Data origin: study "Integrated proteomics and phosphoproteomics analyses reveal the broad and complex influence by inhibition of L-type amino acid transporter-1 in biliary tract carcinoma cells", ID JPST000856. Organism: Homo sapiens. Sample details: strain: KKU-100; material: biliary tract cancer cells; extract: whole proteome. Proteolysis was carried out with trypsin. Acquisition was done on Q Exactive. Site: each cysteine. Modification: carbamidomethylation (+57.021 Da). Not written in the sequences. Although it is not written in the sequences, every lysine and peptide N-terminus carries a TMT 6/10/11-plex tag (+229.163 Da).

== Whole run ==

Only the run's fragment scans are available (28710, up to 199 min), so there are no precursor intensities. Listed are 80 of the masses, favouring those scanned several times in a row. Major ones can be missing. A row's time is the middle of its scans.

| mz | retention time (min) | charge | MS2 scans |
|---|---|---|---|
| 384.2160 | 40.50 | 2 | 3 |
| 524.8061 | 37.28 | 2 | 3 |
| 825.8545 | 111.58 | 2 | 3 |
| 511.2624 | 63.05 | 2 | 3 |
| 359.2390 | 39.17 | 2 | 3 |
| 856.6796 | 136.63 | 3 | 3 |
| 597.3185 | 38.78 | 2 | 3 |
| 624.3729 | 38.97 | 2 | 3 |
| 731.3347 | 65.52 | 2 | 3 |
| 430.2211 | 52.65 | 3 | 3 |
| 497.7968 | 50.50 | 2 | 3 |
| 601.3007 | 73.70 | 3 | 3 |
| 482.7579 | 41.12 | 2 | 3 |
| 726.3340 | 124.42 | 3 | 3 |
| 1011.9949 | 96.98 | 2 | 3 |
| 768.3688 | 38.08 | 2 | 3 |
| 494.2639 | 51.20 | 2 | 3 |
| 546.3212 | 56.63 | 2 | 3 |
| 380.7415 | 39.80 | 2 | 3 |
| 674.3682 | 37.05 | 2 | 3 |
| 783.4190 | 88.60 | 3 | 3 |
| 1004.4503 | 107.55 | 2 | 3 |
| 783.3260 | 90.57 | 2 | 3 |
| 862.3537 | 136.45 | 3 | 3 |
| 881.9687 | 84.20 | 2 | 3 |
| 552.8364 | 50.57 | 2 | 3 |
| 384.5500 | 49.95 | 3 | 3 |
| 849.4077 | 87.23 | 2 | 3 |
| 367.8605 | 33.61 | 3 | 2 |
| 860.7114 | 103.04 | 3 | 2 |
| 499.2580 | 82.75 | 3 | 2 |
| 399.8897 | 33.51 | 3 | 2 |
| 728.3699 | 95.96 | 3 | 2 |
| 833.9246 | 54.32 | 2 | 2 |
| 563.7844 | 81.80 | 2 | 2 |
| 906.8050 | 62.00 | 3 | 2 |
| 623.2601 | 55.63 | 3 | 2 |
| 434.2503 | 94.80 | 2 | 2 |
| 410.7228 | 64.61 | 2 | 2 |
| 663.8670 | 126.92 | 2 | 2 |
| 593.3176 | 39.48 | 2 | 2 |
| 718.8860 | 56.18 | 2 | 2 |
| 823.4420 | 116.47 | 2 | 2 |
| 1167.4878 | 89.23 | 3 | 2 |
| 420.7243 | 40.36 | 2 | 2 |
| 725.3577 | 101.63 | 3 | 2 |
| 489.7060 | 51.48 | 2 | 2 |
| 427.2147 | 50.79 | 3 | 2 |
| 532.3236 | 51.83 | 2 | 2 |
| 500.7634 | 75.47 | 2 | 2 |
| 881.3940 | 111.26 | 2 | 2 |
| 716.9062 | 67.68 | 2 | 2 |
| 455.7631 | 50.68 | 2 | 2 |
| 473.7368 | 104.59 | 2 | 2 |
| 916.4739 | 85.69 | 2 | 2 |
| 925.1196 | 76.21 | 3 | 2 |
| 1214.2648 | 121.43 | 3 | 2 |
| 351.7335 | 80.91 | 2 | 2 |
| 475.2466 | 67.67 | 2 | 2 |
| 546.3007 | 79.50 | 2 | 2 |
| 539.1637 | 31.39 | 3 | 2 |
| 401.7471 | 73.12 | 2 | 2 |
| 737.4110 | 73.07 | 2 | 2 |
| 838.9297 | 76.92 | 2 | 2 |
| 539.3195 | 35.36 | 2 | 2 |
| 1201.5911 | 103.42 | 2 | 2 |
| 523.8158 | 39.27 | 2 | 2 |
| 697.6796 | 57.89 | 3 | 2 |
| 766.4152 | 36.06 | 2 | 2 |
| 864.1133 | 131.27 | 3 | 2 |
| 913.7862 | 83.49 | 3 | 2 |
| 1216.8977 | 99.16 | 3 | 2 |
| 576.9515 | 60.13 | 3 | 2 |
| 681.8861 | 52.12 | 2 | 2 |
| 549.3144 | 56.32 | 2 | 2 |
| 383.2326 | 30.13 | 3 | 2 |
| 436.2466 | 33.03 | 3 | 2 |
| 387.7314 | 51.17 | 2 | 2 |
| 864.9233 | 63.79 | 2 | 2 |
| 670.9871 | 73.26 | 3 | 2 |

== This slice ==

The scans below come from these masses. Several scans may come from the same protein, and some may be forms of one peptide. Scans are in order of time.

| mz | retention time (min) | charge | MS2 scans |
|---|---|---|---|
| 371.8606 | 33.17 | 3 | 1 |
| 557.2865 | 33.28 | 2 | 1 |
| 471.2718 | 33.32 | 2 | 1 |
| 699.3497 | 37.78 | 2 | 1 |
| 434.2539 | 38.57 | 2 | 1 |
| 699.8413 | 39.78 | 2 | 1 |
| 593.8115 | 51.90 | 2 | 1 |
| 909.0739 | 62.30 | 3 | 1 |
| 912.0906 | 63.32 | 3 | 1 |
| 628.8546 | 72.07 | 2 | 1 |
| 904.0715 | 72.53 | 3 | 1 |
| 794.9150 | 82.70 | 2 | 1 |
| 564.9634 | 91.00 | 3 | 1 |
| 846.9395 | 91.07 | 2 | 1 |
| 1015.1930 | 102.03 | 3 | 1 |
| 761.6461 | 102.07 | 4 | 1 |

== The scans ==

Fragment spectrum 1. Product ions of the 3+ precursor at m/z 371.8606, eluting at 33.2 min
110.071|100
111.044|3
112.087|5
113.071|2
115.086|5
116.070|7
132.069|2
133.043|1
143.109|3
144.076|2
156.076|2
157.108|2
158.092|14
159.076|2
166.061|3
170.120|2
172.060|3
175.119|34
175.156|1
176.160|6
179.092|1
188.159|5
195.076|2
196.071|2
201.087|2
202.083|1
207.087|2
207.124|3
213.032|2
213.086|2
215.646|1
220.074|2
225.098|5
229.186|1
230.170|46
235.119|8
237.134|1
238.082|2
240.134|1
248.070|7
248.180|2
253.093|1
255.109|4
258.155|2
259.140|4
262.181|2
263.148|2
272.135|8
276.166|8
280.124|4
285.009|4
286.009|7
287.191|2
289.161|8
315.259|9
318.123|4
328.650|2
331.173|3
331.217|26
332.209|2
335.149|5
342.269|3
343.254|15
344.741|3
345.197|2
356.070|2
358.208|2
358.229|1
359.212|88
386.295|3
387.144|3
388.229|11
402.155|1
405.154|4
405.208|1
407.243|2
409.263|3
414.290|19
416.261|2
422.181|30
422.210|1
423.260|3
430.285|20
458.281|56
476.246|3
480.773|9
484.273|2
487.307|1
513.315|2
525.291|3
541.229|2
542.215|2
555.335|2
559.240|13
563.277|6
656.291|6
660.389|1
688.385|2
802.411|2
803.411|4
Peak assignments:
* 175.12 = y1 +R
* 335.15 = y2 +C
* 422.18 = y3 +S
* 559.24 = y4 +H
* 280.12 = y4++
* 656.29 = y5 +P
* 328.65 = y5++
* 359.21 = b1 +E
* 458.28 = b2 +V
* 555.34 = b3 +P
* 157.11 = y1-H2O
* 158.09 = y1-NH3
* 318.12 = y2-NH3
* 405.15 = y3-NH3
* 541.23 = y4-H2O
* 542.22 = y4-NH3
* 331.22 = a1
* 430.29 = a2
* 207.09 = int(HS-H2O)
* 207.12 = int(PH-CO)
* 220.07 = int(SC-CO)
* 225.10 = int(HS)
* 235.12 = int(PH)
* 248.07 = int(SC)
* 110.07 = immonium H
* 112.09 = immonium R-NH3
* 133.04 = immonium C(cam)
* 230.17 = cleaved tag
Assignment: EVPHSCR
Confidence: near certain, 99%
Lower-ranked matches: none close
From: Organic cation/carnitine transporter 2 (SLC22A5, O76082)

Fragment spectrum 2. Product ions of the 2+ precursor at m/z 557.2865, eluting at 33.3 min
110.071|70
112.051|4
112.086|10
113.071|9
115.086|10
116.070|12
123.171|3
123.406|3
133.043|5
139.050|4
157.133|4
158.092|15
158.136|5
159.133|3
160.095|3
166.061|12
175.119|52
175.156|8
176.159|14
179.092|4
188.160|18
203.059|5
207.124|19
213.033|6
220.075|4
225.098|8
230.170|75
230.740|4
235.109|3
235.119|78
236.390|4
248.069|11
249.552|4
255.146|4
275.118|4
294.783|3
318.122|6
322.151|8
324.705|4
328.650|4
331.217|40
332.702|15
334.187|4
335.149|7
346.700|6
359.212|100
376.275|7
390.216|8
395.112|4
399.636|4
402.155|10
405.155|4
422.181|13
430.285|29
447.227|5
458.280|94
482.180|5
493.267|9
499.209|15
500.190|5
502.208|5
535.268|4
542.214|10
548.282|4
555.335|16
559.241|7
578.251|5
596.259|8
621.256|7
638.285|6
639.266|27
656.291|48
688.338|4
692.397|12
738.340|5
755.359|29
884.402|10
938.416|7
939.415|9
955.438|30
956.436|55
Same neutral mass as scan 1, at another charge and at about the same time. Recurring here: scan 1's b2, b3, y1, y2, y3, y4, y5 and y5++.
Peak assignments:
* 175.12 = y1 +R
* 335.15 = y2 +C
* 422.18 = y3 +S
* 559.24 = y4 +H
* 656.29 = y5 +P
* 328.65 = y5++
* 755.36 = y6 +V
* 359.21 = b1 +E
* 458.28 = b2 +V
* 555.34 = b3 +P
* 692.40 = b4 +H
* 346.70 = b4++
* 390.22 = b5++ +S
* 158.09 = y1-NH3
* 318.12 = y2-NH3
* 405.16 = y3-NH3
* 542.21 = y4-NH3
* 638.29 = y5-H2O
* 639.27 = y5-NH3
* 738.34 = y6-NH3
* 331.22 = a1
* 430.29 = a2
* 548.28 = p-H2O++
* 207.12 = int(PH-CO)
* 220.08 = int(SC-CO)
* 225.10 = int(HS)
* 235.12 = int(PH)
* 248.07 = int(SC)
* 322.15 = int(PHS)
* 334.19 = int(VPH)
* 482.18 = int(PHSC)
* 110.07 = immonium H
* 112.09 = immonium R-NH3
* 133.04 = immonium C(cam)
* 230.17 = cleaved tag
Assignment: EVPHSCR
Confidence: near certain, 99%
Lower-ranked matches: none close
From: Organic cation/carnitine transporter 2 (SLC22A5, O76082)

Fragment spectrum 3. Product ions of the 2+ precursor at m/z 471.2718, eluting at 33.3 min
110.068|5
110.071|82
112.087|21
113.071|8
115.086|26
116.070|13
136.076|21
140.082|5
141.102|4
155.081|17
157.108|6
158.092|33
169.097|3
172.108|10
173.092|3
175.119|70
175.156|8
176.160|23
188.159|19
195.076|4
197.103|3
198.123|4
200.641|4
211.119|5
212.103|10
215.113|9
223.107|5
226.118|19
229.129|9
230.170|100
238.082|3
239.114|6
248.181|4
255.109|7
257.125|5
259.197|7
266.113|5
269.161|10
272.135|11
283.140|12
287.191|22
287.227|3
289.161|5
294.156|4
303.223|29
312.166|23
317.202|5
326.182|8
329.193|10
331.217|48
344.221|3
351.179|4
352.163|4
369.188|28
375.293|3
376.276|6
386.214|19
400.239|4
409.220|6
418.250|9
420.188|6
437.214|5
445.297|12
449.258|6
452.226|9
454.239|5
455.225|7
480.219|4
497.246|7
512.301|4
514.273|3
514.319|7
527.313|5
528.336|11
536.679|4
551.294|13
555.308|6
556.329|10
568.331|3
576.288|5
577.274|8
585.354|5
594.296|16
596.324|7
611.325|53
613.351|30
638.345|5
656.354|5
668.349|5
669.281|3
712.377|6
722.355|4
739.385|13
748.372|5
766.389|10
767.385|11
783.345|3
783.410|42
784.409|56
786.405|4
Peak assignments:
* 175.12 = y1 +R
* 329.19 = y3 +PG
* 386.21 = y4 +G
* 514.27 = y5 +Q
* 611.33 = y6 +P
* 331.22 = b1 +T
* 556.33 = b3 +PQ
* 613.35 = b4 +G
* 157.11 = y1-H2O
* 158.09 = y1-NH3
* 215.11 = y2-NH3
* 312.17 = y3-NH3
* 369.19 = y4-NH3
* 497.25 = y5-NH3
* 594.30 = y6-NH3
* 596.32 = b4-NH3
* 303.22 = a1
* 528.34 = a3
* 585.35 = a4
* 212.10 = int(GPG)
* 283.14 = int(PQG)
* 437.21 = int(PQGPG)
* 112.09 = immonium R-NH3
* 230.17 = cleaved tag
Assignment: TPQGPGR
Confidence: very likely, 95%
Lower-ranked matches: none close
From: Anion exchange protein 2 (SLC4A2, P04920)

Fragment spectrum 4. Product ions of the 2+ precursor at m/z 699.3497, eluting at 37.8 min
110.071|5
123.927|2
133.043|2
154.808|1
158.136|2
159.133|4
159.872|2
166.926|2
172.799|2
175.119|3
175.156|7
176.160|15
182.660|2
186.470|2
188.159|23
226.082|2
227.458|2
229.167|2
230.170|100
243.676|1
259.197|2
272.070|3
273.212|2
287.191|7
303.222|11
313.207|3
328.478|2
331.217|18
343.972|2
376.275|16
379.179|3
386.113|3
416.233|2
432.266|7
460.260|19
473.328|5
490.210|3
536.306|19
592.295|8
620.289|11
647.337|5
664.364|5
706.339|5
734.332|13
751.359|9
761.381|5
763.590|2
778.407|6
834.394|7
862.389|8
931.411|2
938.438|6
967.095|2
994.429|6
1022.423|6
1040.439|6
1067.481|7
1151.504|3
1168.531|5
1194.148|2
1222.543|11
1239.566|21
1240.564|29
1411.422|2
Peak assignments:
* 376.28 = y1 +K
* 536.31 = y2 +C
* 664.36 = y3 +Q
* 778.41 = y4 +N
* 938.44 = y5 +C
* 1067.48 = y6 +E
* 331.22 = b1 +T
* 460.26 = b2 +E
* 620.29 = b3 +C
* 734.33 = b4 +N
* 862.39 = b5 +Q
* 1022.42 = b6 +C
* 647.34 = y3-NH3
* 761.38 = y4-NH3
* 303.22 = a1
* 432.27 = a2
* 592.30 = a3
* 706.34 = a4
* 834.39 = a5
* 994.43 = a6
* 133.04 = immonium C(cam)
* 230.17 = cleaved tag
Assignment: TECNQCK
Confidence: near certain, 99%
Lower-ranked matches: none close
From: RNA-binding protein EWS (EWSR1, Q01844)

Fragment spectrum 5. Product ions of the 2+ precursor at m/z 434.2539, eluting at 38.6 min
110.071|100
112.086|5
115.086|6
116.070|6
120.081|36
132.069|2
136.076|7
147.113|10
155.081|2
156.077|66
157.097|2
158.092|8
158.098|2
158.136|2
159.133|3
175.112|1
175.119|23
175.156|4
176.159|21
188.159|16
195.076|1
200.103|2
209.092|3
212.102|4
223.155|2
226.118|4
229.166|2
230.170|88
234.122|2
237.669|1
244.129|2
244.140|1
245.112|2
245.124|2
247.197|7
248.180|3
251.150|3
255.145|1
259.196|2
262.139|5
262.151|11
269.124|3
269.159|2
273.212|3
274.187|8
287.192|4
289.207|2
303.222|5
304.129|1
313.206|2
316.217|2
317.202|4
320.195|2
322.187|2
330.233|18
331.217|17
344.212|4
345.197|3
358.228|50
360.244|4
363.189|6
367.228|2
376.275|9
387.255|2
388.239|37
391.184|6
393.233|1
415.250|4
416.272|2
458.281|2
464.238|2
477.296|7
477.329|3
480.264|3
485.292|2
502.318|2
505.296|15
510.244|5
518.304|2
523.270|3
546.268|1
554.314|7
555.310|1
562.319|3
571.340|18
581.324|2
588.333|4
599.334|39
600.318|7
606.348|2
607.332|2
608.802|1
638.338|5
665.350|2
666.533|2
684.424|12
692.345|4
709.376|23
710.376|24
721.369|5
Peak assignments: -
Assignment: no reliable match

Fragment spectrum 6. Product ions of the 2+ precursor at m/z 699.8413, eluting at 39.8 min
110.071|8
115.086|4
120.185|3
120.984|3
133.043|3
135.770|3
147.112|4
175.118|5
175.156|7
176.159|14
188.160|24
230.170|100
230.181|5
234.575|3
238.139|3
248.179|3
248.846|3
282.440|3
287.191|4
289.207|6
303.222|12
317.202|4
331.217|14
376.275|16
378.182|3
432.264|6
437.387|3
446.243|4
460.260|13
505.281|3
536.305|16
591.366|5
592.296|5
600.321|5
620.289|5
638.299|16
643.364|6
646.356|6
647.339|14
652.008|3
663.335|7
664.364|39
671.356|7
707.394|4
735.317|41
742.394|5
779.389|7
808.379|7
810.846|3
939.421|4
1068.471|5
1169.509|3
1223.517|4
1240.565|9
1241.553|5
Compared with scan 4, this peptide measures about 0.98 Da heavier. Shared peaks include that scan's b1, b2, b3, y1, y2 and y3. Moved by the same mass: that scan's b4 to 735.32, y4 to 779.39, y5 to 939.42, y6 to 1068.47.
Peak assignments:
* 376.28 = y1 +K
* 536.31 = y2 +C
* 664.36 = y3 +Q
* 779.39 = y4 +N[Deamidated]
* 939.42 = y5 +C
* 1068.47 = y6 +E
* 331.22 = b1 +T
* 460.26 = b2 +E
* 620.29 = b3 +C
* 735.32 = b4 +N[Deamidated]
* 646.36 = y3-H2O
* 647.34 = y3-NH3
* 303.22 = a1
* 432.26 = a2
* 592.30 = a3
* 133.04 = immonium C(cam)
* 230.17 = cleaved tag
Assignment: TECN[Deamidated]QCK
Confidence: near certain, 99%
Lower-ranked matches: none close
From: RNA-binding protein EWS (EWSR1, Q01844)

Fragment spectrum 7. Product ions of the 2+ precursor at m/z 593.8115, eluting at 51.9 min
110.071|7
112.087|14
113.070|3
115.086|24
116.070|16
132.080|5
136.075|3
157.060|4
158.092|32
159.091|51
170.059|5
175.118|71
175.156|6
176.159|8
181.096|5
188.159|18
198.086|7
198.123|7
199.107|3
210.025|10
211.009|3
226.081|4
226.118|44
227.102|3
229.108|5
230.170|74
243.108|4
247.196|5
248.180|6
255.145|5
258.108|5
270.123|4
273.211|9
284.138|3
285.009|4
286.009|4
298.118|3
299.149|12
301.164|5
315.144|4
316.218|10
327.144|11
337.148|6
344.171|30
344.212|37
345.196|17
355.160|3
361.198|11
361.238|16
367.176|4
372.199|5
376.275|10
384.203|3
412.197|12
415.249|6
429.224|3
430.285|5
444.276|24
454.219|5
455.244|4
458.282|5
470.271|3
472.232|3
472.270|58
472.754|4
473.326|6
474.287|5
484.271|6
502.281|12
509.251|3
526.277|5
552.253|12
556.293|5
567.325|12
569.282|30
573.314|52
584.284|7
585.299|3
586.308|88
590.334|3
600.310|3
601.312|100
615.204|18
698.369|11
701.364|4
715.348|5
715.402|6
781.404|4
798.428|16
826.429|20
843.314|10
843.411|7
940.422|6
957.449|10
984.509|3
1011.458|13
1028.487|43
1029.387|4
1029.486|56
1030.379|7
Peak assignments:
* 175.12 = y1 +R
* 361.20 = y2 +W
* 586.31 = y4 +PQ
* 715.35 = y5 +E
* 843.41 = y6 +Q
* 344.21 = b1 +N
* 472.27 = b2 +Q
* 601.31 = b3 +E
* 698.37 = b4 +P
* 826.43 = b5 +Q
* 158.09 = y1-NH3
* 344.17 = y2-NH3
* 472.23 = y3-NH3
* 569.28 = y4-NH3
* 455.24 = b2-NH3
* 584.28 = b3-NH3
* 316.22 = a1
* 444.28 = a2
* 573.31 = a3
* 798.43 = a5
* 585.30 = p-NH3++
* 198.12 = int(PQ-CO)
* 199.11 = int(EP-CO)
* 226.12 = int(PQ)
* 227.10 = int(EP)
* 258.11 = int(QE)
* 315.14 = int(QW)
* 337.15 = int(QEP-H2O)
* 355.16 = int(QEP)
* 412.20 = int(PQW)
* 112.09 = immonium R-NH3
* 159.09 = immonium W
* 230.17 = cleaved tag
Assignment: NQEPQWR
Confidence: near certain, 99%
Lower-ranked matches: none close
From: Anion exchange protein 2 (SLC4A2, P04920)

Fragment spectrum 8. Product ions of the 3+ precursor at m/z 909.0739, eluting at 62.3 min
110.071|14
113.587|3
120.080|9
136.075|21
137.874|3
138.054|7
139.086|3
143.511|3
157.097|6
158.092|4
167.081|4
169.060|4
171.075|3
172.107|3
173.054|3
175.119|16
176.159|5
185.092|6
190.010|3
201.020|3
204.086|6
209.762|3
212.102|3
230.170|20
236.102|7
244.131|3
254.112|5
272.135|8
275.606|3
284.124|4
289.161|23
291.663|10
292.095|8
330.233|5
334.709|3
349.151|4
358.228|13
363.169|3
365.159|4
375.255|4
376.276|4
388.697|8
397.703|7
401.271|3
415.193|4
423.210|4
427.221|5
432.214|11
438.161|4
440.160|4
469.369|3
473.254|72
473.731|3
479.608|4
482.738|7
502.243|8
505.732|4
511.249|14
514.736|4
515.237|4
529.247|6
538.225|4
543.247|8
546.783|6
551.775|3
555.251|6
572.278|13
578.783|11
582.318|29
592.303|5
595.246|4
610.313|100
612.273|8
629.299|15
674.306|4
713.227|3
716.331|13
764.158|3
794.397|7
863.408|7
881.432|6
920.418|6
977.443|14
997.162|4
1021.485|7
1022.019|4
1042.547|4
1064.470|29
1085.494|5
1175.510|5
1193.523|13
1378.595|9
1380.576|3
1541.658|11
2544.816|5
Peak assignments:
* 175.12 = y1 +R
* 289.16 = y2 +N
* 572.28 = y5 +PGE
* 629.30 = y6 +G
* 716.33 = y7 +S
* 920.42 = y9 +GF
* 977.44 = y10 +G
* 1064.47 = y11 +S
* 1193.52 = y12 +E
* 1378.60 = y14 +GQ
* 1541.66 = y15 +Y
* 358.23 = b1 +Q
* 473.25 = b2 +D
* 610.31 = b3 +H
* 794.40 = b5 +PS
* 397.70 = b5++
* 881.43 = b6 +S
* 514.74 = b7++ +M[Oxidation]
* 1085.49 = b8 +G
* 543.25 = b8++
* 674.31 = b10++ +VY
* 158.09 = y1-NH3
* 272.14 = y2-NH3
* 555.25 = y5-NH3
* 612.27 = y6-NH3
* 1175.51 = y12-H2O
* 592.30 = b3-H2O
* 388.70 = b5-H2O++
* 432.21 = b6-H2O++
* 505.73 = b7-H2O++
* 1021.49 = b8-CH4SO
* 330.23 = a1
* 582.32 = a3
* 157.10 = int(GV)
* 167.08 = int(PS-H2O)
* 185.09 = int(PS)
* 212.10 = int(GPG)
* 284.12 = int(PGE)
* 292.10 = int(SM[Oxidation]G)
* 349.15 = int(YGQ)
* 110.07 = immonium H
* 120.08 = immonium F
* 136.08 = immonium Y
* 230.17 = cleaved tag
* 515.24 = b7++ iso1
Assignment: QDHPSSM[Oxidation]GVYGQESGGFSGPGENR
Confidence: near certain, 99%
Lower-ranked matches: none close
From: RNA-binding protein EWS (EWSR1, Q01844)

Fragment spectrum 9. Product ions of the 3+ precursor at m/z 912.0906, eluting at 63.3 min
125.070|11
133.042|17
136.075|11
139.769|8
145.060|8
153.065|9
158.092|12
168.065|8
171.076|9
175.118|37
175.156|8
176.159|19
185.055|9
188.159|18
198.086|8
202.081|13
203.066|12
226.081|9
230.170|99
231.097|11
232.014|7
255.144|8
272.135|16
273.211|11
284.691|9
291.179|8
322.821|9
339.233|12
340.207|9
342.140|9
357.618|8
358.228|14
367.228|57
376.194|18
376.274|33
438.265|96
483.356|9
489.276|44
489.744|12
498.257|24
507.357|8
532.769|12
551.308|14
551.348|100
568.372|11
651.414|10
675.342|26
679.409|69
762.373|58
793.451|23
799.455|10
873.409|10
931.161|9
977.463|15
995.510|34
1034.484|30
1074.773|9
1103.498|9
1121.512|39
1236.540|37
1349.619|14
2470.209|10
Peak assignments:
* 175.12 = y1 +R
* 376.19 = y3 +SN
* 489.28 = y4 +L
* 675.34 = y6 +GE
* 762.37 = y7 +S
* 977.46 = y9 +SQ
* 1034.48 = y10 +G
* 1121.51 = y11 +S
* 1236.54 = y12 +D
* 1349.62 = y13 +L
* 367.23 = b1 +H
* 438.27 = b2 +A
* 551.35 = b3 +L
* 679.41 = b4 +Q
* 340.21 = b4++
* 793.45 = b5 +N
* 995.51 = b7 +SD
* 498.26 = b7++
* 158.09 = y1-NH3
* 272.14 = y2-NH3
* 873.41 = y8-NH3
* 1103.50 = y11-H2O
* 489.74 = b7-NH3++
* 339.23 = a1
* 651.41 = a4
* 145.06 = int(SG)
* 185.06 = int(SD-H2O)
* 202.08 = int(NS)
* 203.07 = int(SD)
* 231.10 = int(TE)
* 133.04 = immonium C(cam)
* 230.17 = cleaved tag
Assignment: HALQNSDCTELDSGSQSGELSNR
Confidence: near certain, 99%
Lower-ranked matches: none close
From: Isoform 2 of Caspase recruitment domain-containing protein 19 (CARD19, Q96LW7-2)

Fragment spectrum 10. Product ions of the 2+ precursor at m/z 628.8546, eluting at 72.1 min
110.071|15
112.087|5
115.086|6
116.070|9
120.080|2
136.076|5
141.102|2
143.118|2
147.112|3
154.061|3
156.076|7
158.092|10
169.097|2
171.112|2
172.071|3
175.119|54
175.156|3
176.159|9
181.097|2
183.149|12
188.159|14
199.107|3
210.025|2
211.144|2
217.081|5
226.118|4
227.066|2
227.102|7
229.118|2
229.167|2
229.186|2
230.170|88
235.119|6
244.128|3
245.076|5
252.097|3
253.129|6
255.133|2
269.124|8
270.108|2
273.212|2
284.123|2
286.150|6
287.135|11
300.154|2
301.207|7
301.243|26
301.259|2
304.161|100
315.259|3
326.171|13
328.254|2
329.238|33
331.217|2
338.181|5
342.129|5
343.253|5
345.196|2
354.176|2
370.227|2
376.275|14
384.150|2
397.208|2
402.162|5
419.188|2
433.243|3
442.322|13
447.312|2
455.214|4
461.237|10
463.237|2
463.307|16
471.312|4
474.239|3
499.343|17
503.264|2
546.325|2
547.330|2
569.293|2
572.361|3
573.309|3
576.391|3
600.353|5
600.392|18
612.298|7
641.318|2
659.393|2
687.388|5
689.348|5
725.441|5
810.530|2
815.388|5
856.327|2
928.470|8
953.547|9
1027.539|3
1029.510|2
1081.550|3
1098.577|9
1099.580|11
Peak assignments: -
Assignment: no peptide assigned

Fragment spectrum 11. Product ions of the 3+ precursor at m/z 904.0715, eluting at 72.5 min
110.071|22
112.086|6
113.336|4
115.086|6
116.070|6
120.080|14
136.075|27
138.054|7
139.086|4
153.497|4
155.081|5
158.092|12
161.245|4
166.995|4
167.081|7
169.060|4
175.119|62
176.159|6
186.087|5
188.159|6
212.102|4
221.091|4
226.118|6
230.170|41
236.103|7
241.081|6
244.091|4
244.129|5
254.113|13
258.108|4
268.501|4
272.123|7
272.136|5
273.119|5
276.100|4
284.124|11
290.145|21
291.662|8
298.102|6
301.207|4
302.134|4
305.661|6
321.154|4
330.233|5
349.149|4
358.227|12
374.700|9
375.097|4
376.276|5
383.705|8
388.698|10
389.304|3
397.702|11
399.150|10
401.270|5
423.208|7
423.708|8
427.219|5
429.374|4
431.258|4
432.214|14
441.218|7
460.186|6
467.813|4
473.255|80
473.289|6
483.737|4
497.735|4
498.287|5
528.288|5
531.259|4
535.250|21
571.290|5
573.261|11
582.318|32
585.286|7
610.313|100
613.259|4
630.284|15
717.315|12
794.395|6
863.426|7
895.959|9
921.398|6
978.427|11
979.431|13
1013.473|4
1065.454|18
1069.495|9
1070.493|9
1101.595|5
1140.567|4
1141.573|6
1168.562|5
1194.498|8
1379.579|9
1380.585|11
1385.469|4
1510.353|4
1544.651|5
Relative to scan 8, the neutral mass is about 15.01 Da lighter. The peaks in common include that scan's b1, b2, b3, b5, b5++ and y1.
Peak assignments:
* 175.12 = y1 +R
* 290.15 = y2 +N[Deamidated]
* 573.26 = y5 +PGE
* 630.28 = y6 +G
* 717.32 = y7 +S
* 921.40 = y9 +GF
* 978.43 = y10 +G
* 1065.45 = y11 +S
* 1194.50 = y12 +E
* 1379.58 = y14 +GQ
* 358.23 = b1 +Q
* 473.26 = b2 +D
* 610.31 = b3 +H
* 305.66 = b3++
* 794.40 = b5 +PS
* 397.70 = b5++
* 441.22 = b6++ +S
* 1069.50 = b8 +MG
* 535.25 = b8++
* 1168.56 = b9 +V
* 158.09 = y1-NH3
* 272.14 = y2-H2O
* 273.12 = y2-NH3
* 613.26 = y6-NH3
* 388.70 = b5-H2O++
* 863.43 = b6-H2O
* 432.21 = b6-H2O++
* 497.74 = b7-H2O++
* 330.23 = a1
* 582.32 = a3
* 1140.57 = a9
* 155.08 = int(GP)
* 186.09 = int(GQ)
* 212.10 = int(GPG)
* 221.09 = int(YG)
* 254.11 = int(PSS-H2O)
* 258.11 = int(QE)
* 272.12 = int(PSS)
* 276.10 = int(SMG)
* 284.12 = int(PGE)
* 349.15 = int(YGQ)
* 399.15 = int(PGEN[Deamidated])
* 460.19 = int(PSSMG)
* 110.07 = immonium H
* 112.09 = immonium R-NH3
* 120.08 = immonium F
* 136.08 = immonium Y
* 230.17 = cleaved tag
* 1070.49 = b8 iso1
* 1380.59 = y14 iso1
Assignment: QDHPSSMGVYGQESGGFSGPGEN[Deamidated]R
Confidence: near certain, 99%
Lower-ranked matches: none close
From: RNA-binding protein EWS (EWSR1, Q01844)

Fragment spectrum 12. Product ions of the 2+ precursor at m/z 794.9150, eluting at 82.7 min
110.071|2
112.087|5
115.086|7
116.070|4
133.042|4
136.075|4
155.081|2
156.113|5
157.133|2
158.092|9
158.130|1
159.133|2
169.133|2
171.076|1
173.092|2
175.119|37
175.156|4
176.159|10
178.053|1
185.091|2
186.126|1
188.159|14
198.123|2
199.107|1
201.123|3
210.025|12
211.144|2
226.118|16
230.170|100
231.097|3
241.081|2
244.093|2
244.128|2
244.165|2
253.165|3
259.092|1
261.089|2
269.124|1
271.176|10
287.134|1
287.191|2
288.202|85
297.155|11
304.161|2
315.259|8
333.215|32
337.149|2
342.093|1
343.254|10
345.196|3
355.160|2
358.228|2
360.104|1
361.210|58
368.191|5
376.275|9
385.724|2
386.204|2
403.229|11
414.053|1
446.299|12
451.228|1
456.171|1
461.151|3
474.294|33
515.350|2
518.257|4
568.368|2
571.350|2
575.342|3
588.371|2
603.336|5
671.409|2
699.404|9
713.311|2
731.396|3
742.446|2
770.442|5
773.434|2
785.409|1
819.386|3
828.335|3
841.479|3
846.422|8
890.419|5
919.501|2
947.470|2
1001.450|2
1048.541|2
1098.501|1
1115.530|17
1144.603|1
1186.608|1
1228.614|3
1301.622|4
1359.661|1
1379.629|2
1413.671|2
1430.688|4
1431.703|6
Peak assignments:
* 175.12 = y1 +R
* 288.20 = y2 +I
* 403.23 = y3 +D
* 518.26 = y4 +D
* 819.39 = y7 +ATE
* 890.42 = y8 +A
* 1115.53 = y10 +PQ
* 1228.61 = y11 +L
* 361.21 = b1 +M
* 474.29 = b2 +L
* 571.35 = b3 +P
* 699.40 = b4 +Q
* 770.44 = b5 +A
* 841.48 = b6 +A
* 1301.62 = b10
* 158.09 = y1-NH3
* 271.18 = y2-NH3
* 386.20 = y3-NH3
* 1001.45 = y9-NH3
* 1098.50 = y10-NH3
* 333.22 = a1
* 446.30 = a2
* 671.41 = a4
* 742.45 = a5
* 155.08 = int(AT-H2O)
* 173.09 = int(AT)
* 198.12 = int(PQ-CO)
* 211.14 = int(LP)
* 226.12 = int(PQ)
* 231.10 = int(TE)
* 244.13 = int(AAT)
* 297.16 = int(PQA)
* 342.09 = int(EDD-H2O)
* 360.10 = int(EDD)
* 368.19 = int(PQAA)
* 461.15 = int(TEDD)
* 112.09 = immonium R-NH3
* 230.17 = cleaved tag
Assignment: MLPQAATEDDIR
Confidence: near certain, 99%
Lower-ranked matches: none close
From: RNA-binding protein 10 (RBM10, P98175)

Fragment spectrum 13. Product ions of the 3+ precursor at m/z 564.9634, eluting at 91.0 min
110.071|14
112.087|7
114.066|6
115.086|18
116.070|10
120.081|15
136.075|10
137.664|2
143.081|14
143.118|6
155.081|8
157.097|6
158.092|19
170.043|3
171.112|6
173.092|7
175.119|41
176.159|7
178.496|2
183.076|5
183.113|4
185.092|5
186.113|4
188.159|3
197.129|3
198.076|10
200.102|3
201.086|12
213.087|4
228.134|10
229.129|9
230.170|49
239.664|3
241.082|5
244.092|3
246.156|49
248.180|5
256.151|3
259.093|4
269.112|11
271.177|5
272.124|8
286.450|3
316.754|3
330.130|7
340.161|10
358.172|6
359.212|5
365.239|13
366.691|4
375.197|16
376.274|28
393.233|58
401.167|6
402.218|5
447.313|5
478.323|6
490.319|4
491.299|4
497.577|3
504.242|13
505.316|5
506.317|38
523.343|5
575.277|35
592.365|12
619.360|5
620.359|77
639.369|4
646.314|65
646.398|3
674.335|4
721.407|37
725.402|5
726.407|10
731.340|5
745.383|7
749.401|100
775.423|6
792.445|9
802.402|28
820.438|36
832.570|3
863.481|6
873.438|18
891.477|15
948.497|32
Peak assignments:
* 175.12 = y1 +R
* 246.16 = y2 +A
* 375.20 = y3 +E
* 504.24 = y4 +E
* 575.28 = y5 +A
* 646.31 = y6 +A
* 745.38 = y7 +V
* 802.40 = y8 +G
* 873.44 = y9 +A
* 393.23 = b1 +Y
* 506.32 = b2 +L
* 620.36 = b3 +N
* 749.40 = b4 +E
* 820.44 = b5 +A
* 891.48 = b6 +A
* 948.50 = b7 +G
* 158.09 = y1-NH3
* 229.13 = y2-NH3
* 358.17 = y3-NH3
* 365.24 = a1
* 478.32 = a2
* 592.37 = a3
* 721.41 = a4
* 792.45 = a5
* 863.48 = a6
* 115.09 = int(AA-CO)
* 143.08 = int(AA)
* 143.12 = int(VA-CO)
* 157.10 = int(GV)
* 171.11 = int(VA)
* 173.09 = int(EA-CO)
* 183.08 = int(EA-H2O)
* 200.10 = int(AAG)
* 201.09 = int(EA)
* 228.13 = int(LN)
* 241.08 = int(EE-H2O)
* 244.09 = int(NE)
* 259.09 = int(EE)
* 272.12 = int(EAA)
* 330.13 = int(AEE)
* 401.17 = int(AAEE)
* 112.09 = immonium R-NH3
* 136.08 = immonium Y
* 230.17 = cleaved tag
Assignment: YLNEAAGVAAEEAR
Confidence: near certain, 99%
Lower-ranked matches: none close
From: 5'-3' exoribonuclease 1 (XRN1, Q8IZH2)

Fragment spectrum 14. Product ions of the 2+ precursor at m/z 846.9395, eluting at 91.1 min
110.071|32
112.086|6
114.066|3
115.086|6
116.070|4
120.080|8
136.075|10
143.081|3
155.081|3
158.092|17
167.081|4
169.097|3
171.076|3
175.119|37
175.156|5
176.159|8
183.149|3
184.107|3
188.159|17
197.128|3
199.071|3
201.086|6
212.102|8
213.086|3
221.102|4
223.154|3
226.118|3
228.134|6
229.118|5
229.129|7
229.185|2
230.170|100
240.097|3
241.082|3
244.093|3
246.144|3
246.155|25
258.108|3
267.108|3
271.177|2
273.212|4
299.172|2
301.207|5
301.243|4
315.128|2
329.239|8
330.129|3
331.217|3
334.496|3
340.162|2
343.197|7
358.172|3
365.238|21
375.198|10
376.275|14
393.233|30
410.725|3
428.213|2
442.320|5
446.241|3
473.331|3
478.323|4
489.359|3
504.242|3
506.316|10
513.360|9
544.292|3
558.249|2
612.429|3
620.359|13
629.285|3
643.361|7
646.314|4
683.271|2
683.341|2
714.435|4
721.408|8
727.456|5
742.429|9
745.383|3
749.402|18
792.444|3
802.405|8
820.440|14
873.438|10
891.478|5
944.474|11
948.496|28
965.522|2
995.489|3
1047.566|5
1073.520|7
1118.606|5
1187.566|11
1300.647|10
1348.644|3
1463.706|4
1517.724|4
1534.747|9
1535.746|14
The same neutral mass as scan 13, at another charge and at about the same time. Shared peaks include scan 13's y1, y2, y3, y4, y6, y7, y8 and y9.
Peak assignments:
* 175.12 = y1 +R
* 246.16 = y2 +A
* 375.20 = y3 +E
* 504.24 = y4 +E
* 646.31 = y6 +AA
* 745.38 = y7 +V
* 802.41 = y8 +G
* 873.44 = y9 +A
* 944.47 = y10 +A
* 1073.52 = y11 +E
* 1187.57 = y12 +N
* 1300.65 = y13 +L
* 393.23 = b1 +Y
* 506.32 = b2 +L
* 620.36 = b3 +N
* 749.40 = b4 +E
* 820.44 = b5 +A
* 891.48 = b6 +A
* 948.50 = b7 +G
* 1047.57 = b8 +V
* 1118.61 = b9 +A
* 158.09 = y1-NH3
* 229.13 = y2-NH3
* 358.17 = y3-NH3
* 558.25 = y5-NH3
* 629.29 = y6-NH3
* 365.24 = a1
* 478.32 = a2
* 721.41 = a4
* 792.44 = a5
* 115.09 = int(AA-CO)
* 143.08 = int(AA)
* 201.09 = int(EA)
* 228.13 = int(LN)
* 244.09 = int(NE)
* 299.17 = int(AAGV)
* 315.13 = int(NEA)
* 330.13 = int(AEE)
* 428.21 = int(LNEA)
* 112.09 = immonium R-NH3
* 136.08 = immonium Y
* 230.17 = cleaved tag
Assignment: YLNEAAGVAAEEAR
Confidence: near certain, 99%
Lower-ranked matches: none close
From: 5'-3' exoribonuclease 1 (XRN1, Q8IZH2)

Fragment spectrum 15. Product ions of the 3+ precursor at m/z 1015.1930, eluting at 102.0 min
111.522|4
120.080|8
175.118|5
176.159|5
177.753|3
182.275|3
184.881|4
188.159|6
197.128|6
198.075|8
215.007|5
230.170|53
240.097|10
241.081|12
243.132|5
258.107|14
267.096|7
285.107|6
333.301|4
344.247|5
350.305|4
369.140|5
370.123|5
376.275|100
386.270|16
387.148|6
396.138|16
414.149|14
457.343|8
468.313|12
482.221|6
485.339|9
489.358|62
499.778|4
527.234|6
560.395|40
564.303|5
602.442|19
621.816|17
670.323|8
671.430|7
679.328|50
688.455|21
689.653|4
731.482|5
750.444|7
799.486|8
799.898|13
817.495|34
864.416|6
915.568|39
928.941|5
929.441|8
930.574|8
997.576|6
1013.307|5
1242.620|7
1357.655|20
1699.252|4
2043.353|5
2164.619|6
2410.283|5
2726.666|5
Peak assignments:
* 376.28 = y1 +K
* 489.36 = y2 +I
* 560.40 = y3 +A
* 688.46 = y4 +Q
* 817.50 = y5 +E
* 930.57 = y6 +I
* 386.27 = b1 +R
* 485.34 = b2 +V
* 499.78 = b8++
* 564.30 = b9++ +E
* 1242.62 = b10 +D
* 621.82 = b10++
* 1357.66 = b11 +D
* 679.33 = b11++
* 799.90 = b13++ +LQ
* 864.42 = b14++ +E
* 928.94 = b15++ +E
* 671.43 = y4-NH3
* 799.49 = y5-H2O
* 468.31 = b2-NH3
* 750.44 = b5-NH3
* 670.32 = b11-H2O++
* 457.34 = a2
* 197.13 = int(VP)
* 240.10 = int(QE-H2O)
* 243.13 = int(IE)
* 258.11 = int(QE)
* 369.14 = int(QEE-H2O)
* 387.15 = int(QEE)
* 230.17 = cleaved tag
* 929.44 = b15++ iso1
Assignment: RVPGQGSSEDDLQEEEQIEQAIK
Confidence: near certain, 99%
Lower-ranked matches: none close
From: Secretogranin-2 (SCG2, P13521)

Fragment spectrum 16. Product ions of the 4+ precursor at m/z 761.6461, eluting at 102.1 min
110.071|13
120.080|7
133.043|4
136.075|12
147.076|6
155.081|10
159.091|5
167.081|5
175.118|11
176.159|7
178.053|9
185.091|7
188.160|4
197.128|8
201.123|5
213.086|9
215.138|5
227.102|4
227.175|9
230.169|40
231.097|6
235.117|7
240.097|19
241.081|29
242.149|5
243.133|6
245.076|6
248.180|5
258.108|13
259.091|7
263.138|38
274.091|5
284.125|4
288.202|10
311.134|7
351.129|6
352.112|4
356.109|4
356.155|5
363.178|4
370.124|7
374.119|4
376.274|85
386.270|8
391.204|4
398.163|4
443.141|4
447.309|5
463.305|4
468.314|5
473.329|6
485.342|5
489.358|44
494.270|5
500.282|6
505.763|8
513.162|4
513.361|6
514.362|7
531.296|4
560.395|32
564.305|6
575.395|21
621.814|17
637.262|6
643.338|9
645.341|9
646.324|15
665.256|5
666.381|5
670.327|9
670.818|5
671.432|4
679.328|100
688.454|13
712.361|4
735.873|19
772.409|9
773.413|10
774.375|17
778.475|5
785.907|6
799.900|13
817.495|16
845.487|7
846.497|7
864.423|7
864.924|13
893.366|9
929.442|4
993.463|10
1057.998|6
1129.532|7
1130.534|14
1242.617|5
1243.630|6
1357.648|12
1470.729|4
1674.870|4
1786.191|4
The same neutral mass as scan 15, in a different charge state and at about the same time. Recurring here: that scan's b11++, b13++, b14++, y1, y2, y3, y4 and y5.
Peak assignments:
* 376.27 = y1 +K
* 489.36 = y2 +I
* 560.40 = y3 +A
* 688.45 = y4 +Q
* 817.50 = y5 +E
* 386.27 = b1 +R
* 485.34 = b2 +V
* 564.31 = b9++
* 1242.62 = b10 +D
* 621.81 = b10++
* 1357.65 = b11 +D
* 679.33 = b11++
* 1470.73 = b12 +L
* 735.87 = b12++
* 799.90 = b13++ +Q
* 864.42 = b14++ +E
* 993.46 = b16++ +EE
* 671.43 = y4-NH3
* 1130.53 = y18-NH3++
* 468.31 = b2-NH3
* 670.33 = b11-H2O++
* 670.82 = b11-NH3++
* 155.08 = int(PG)
* 197.13 = int(VP)
* 215.14 = int(IE-CO)
* 231.10 = int(EE-CO)
* 240.10 = int(QE-H2O)
* 241.08 = int(EE-H2O)
* 242.15 = int(LQ)
* 243.13 = int(IE)
* 245.08 = int(ED)
* 258.11 = int(QE)
* 259.09 = int(EE)
* 230.17 = cleaved tag
* 864.92 = b14++ iso1
* 1243.63 = b10 iso1
Assignment: RVPGQGSSEDDLQEEEQIEQAIK
Confidence: near certain, 99%
Lower-ranked matches: none close
From: Secretogranin-2 (SCG2, P13521)

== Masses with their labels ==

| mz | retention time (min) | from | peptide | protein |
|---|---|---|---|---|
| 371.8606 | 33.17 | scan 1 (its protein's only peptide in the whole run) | EVPHSCR | SLC22A5 (rests on one peptide) |
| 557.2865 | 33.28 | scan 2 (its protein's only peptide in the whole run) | EVPHSCR | SLC22A5 (rests on one peptide) |
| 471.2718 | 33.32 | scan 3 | TPQGPGR | SLC4A2 |
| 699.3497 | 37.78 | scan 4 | TECNQCK | EWSR1 |
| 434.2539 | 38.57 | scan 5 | unlabelled | - |
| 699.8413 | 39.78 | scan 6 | TECN[Deamidated]QCK | EWSR1 |
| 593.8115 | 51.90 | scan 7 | NQEPQWR | SLC4A2 |
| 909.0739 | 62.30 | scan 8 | QDHPSSM[Oxidation]GVYGQESGGFSGPGENR | EWSR1 |
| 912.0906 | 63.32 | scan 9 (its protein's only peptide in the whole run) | HALQNSDCTELDSGSQSGELSNR | CARD19 (rests on one peptide) |
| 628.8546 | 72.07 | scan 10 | unlabelled | - |
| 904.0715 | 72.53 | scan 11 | QDHPSSMGVYGQESGGFSGPGEN[Deamidated]R | EWSR1 |
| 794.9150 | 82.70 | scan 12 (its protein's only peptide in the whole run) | MLPQAATEDDIR | RBM10 (rests on one peptide) |
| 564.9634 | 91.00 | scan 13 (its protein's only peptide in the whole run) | YLNEAAGVAAEEAR | XRN1 (rests on one peptide) |
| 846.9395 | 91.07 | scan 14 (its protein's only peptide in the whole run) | YLNEAAGVAAEEAR | XRN1 (rests on one peptide) |
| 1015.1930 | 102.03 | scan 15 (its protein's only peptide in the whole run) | RVPGQGSSEDDLQEEEQIEQAIK | SCG2 (rests on one peptide) |
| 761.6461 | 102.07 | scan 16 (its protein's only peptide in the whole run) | RVPGQGSSEDDLQEEEQIEQAIK | SCG2 (rests on one peptide) |

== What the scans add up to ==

- Scans 3 and 7: 2 peptides of Anion exchange protein 2 (SLC4A2, P04920). These scans cover residues 98-104 and 335-341 of its 1241 residues.
- Scans 4, 6, 8 and 11: 2 peptides of RNA-binding protein EWS (EWSR1, Q01844). These scans cover residues 269-292 and 538-544 of its 656 residues.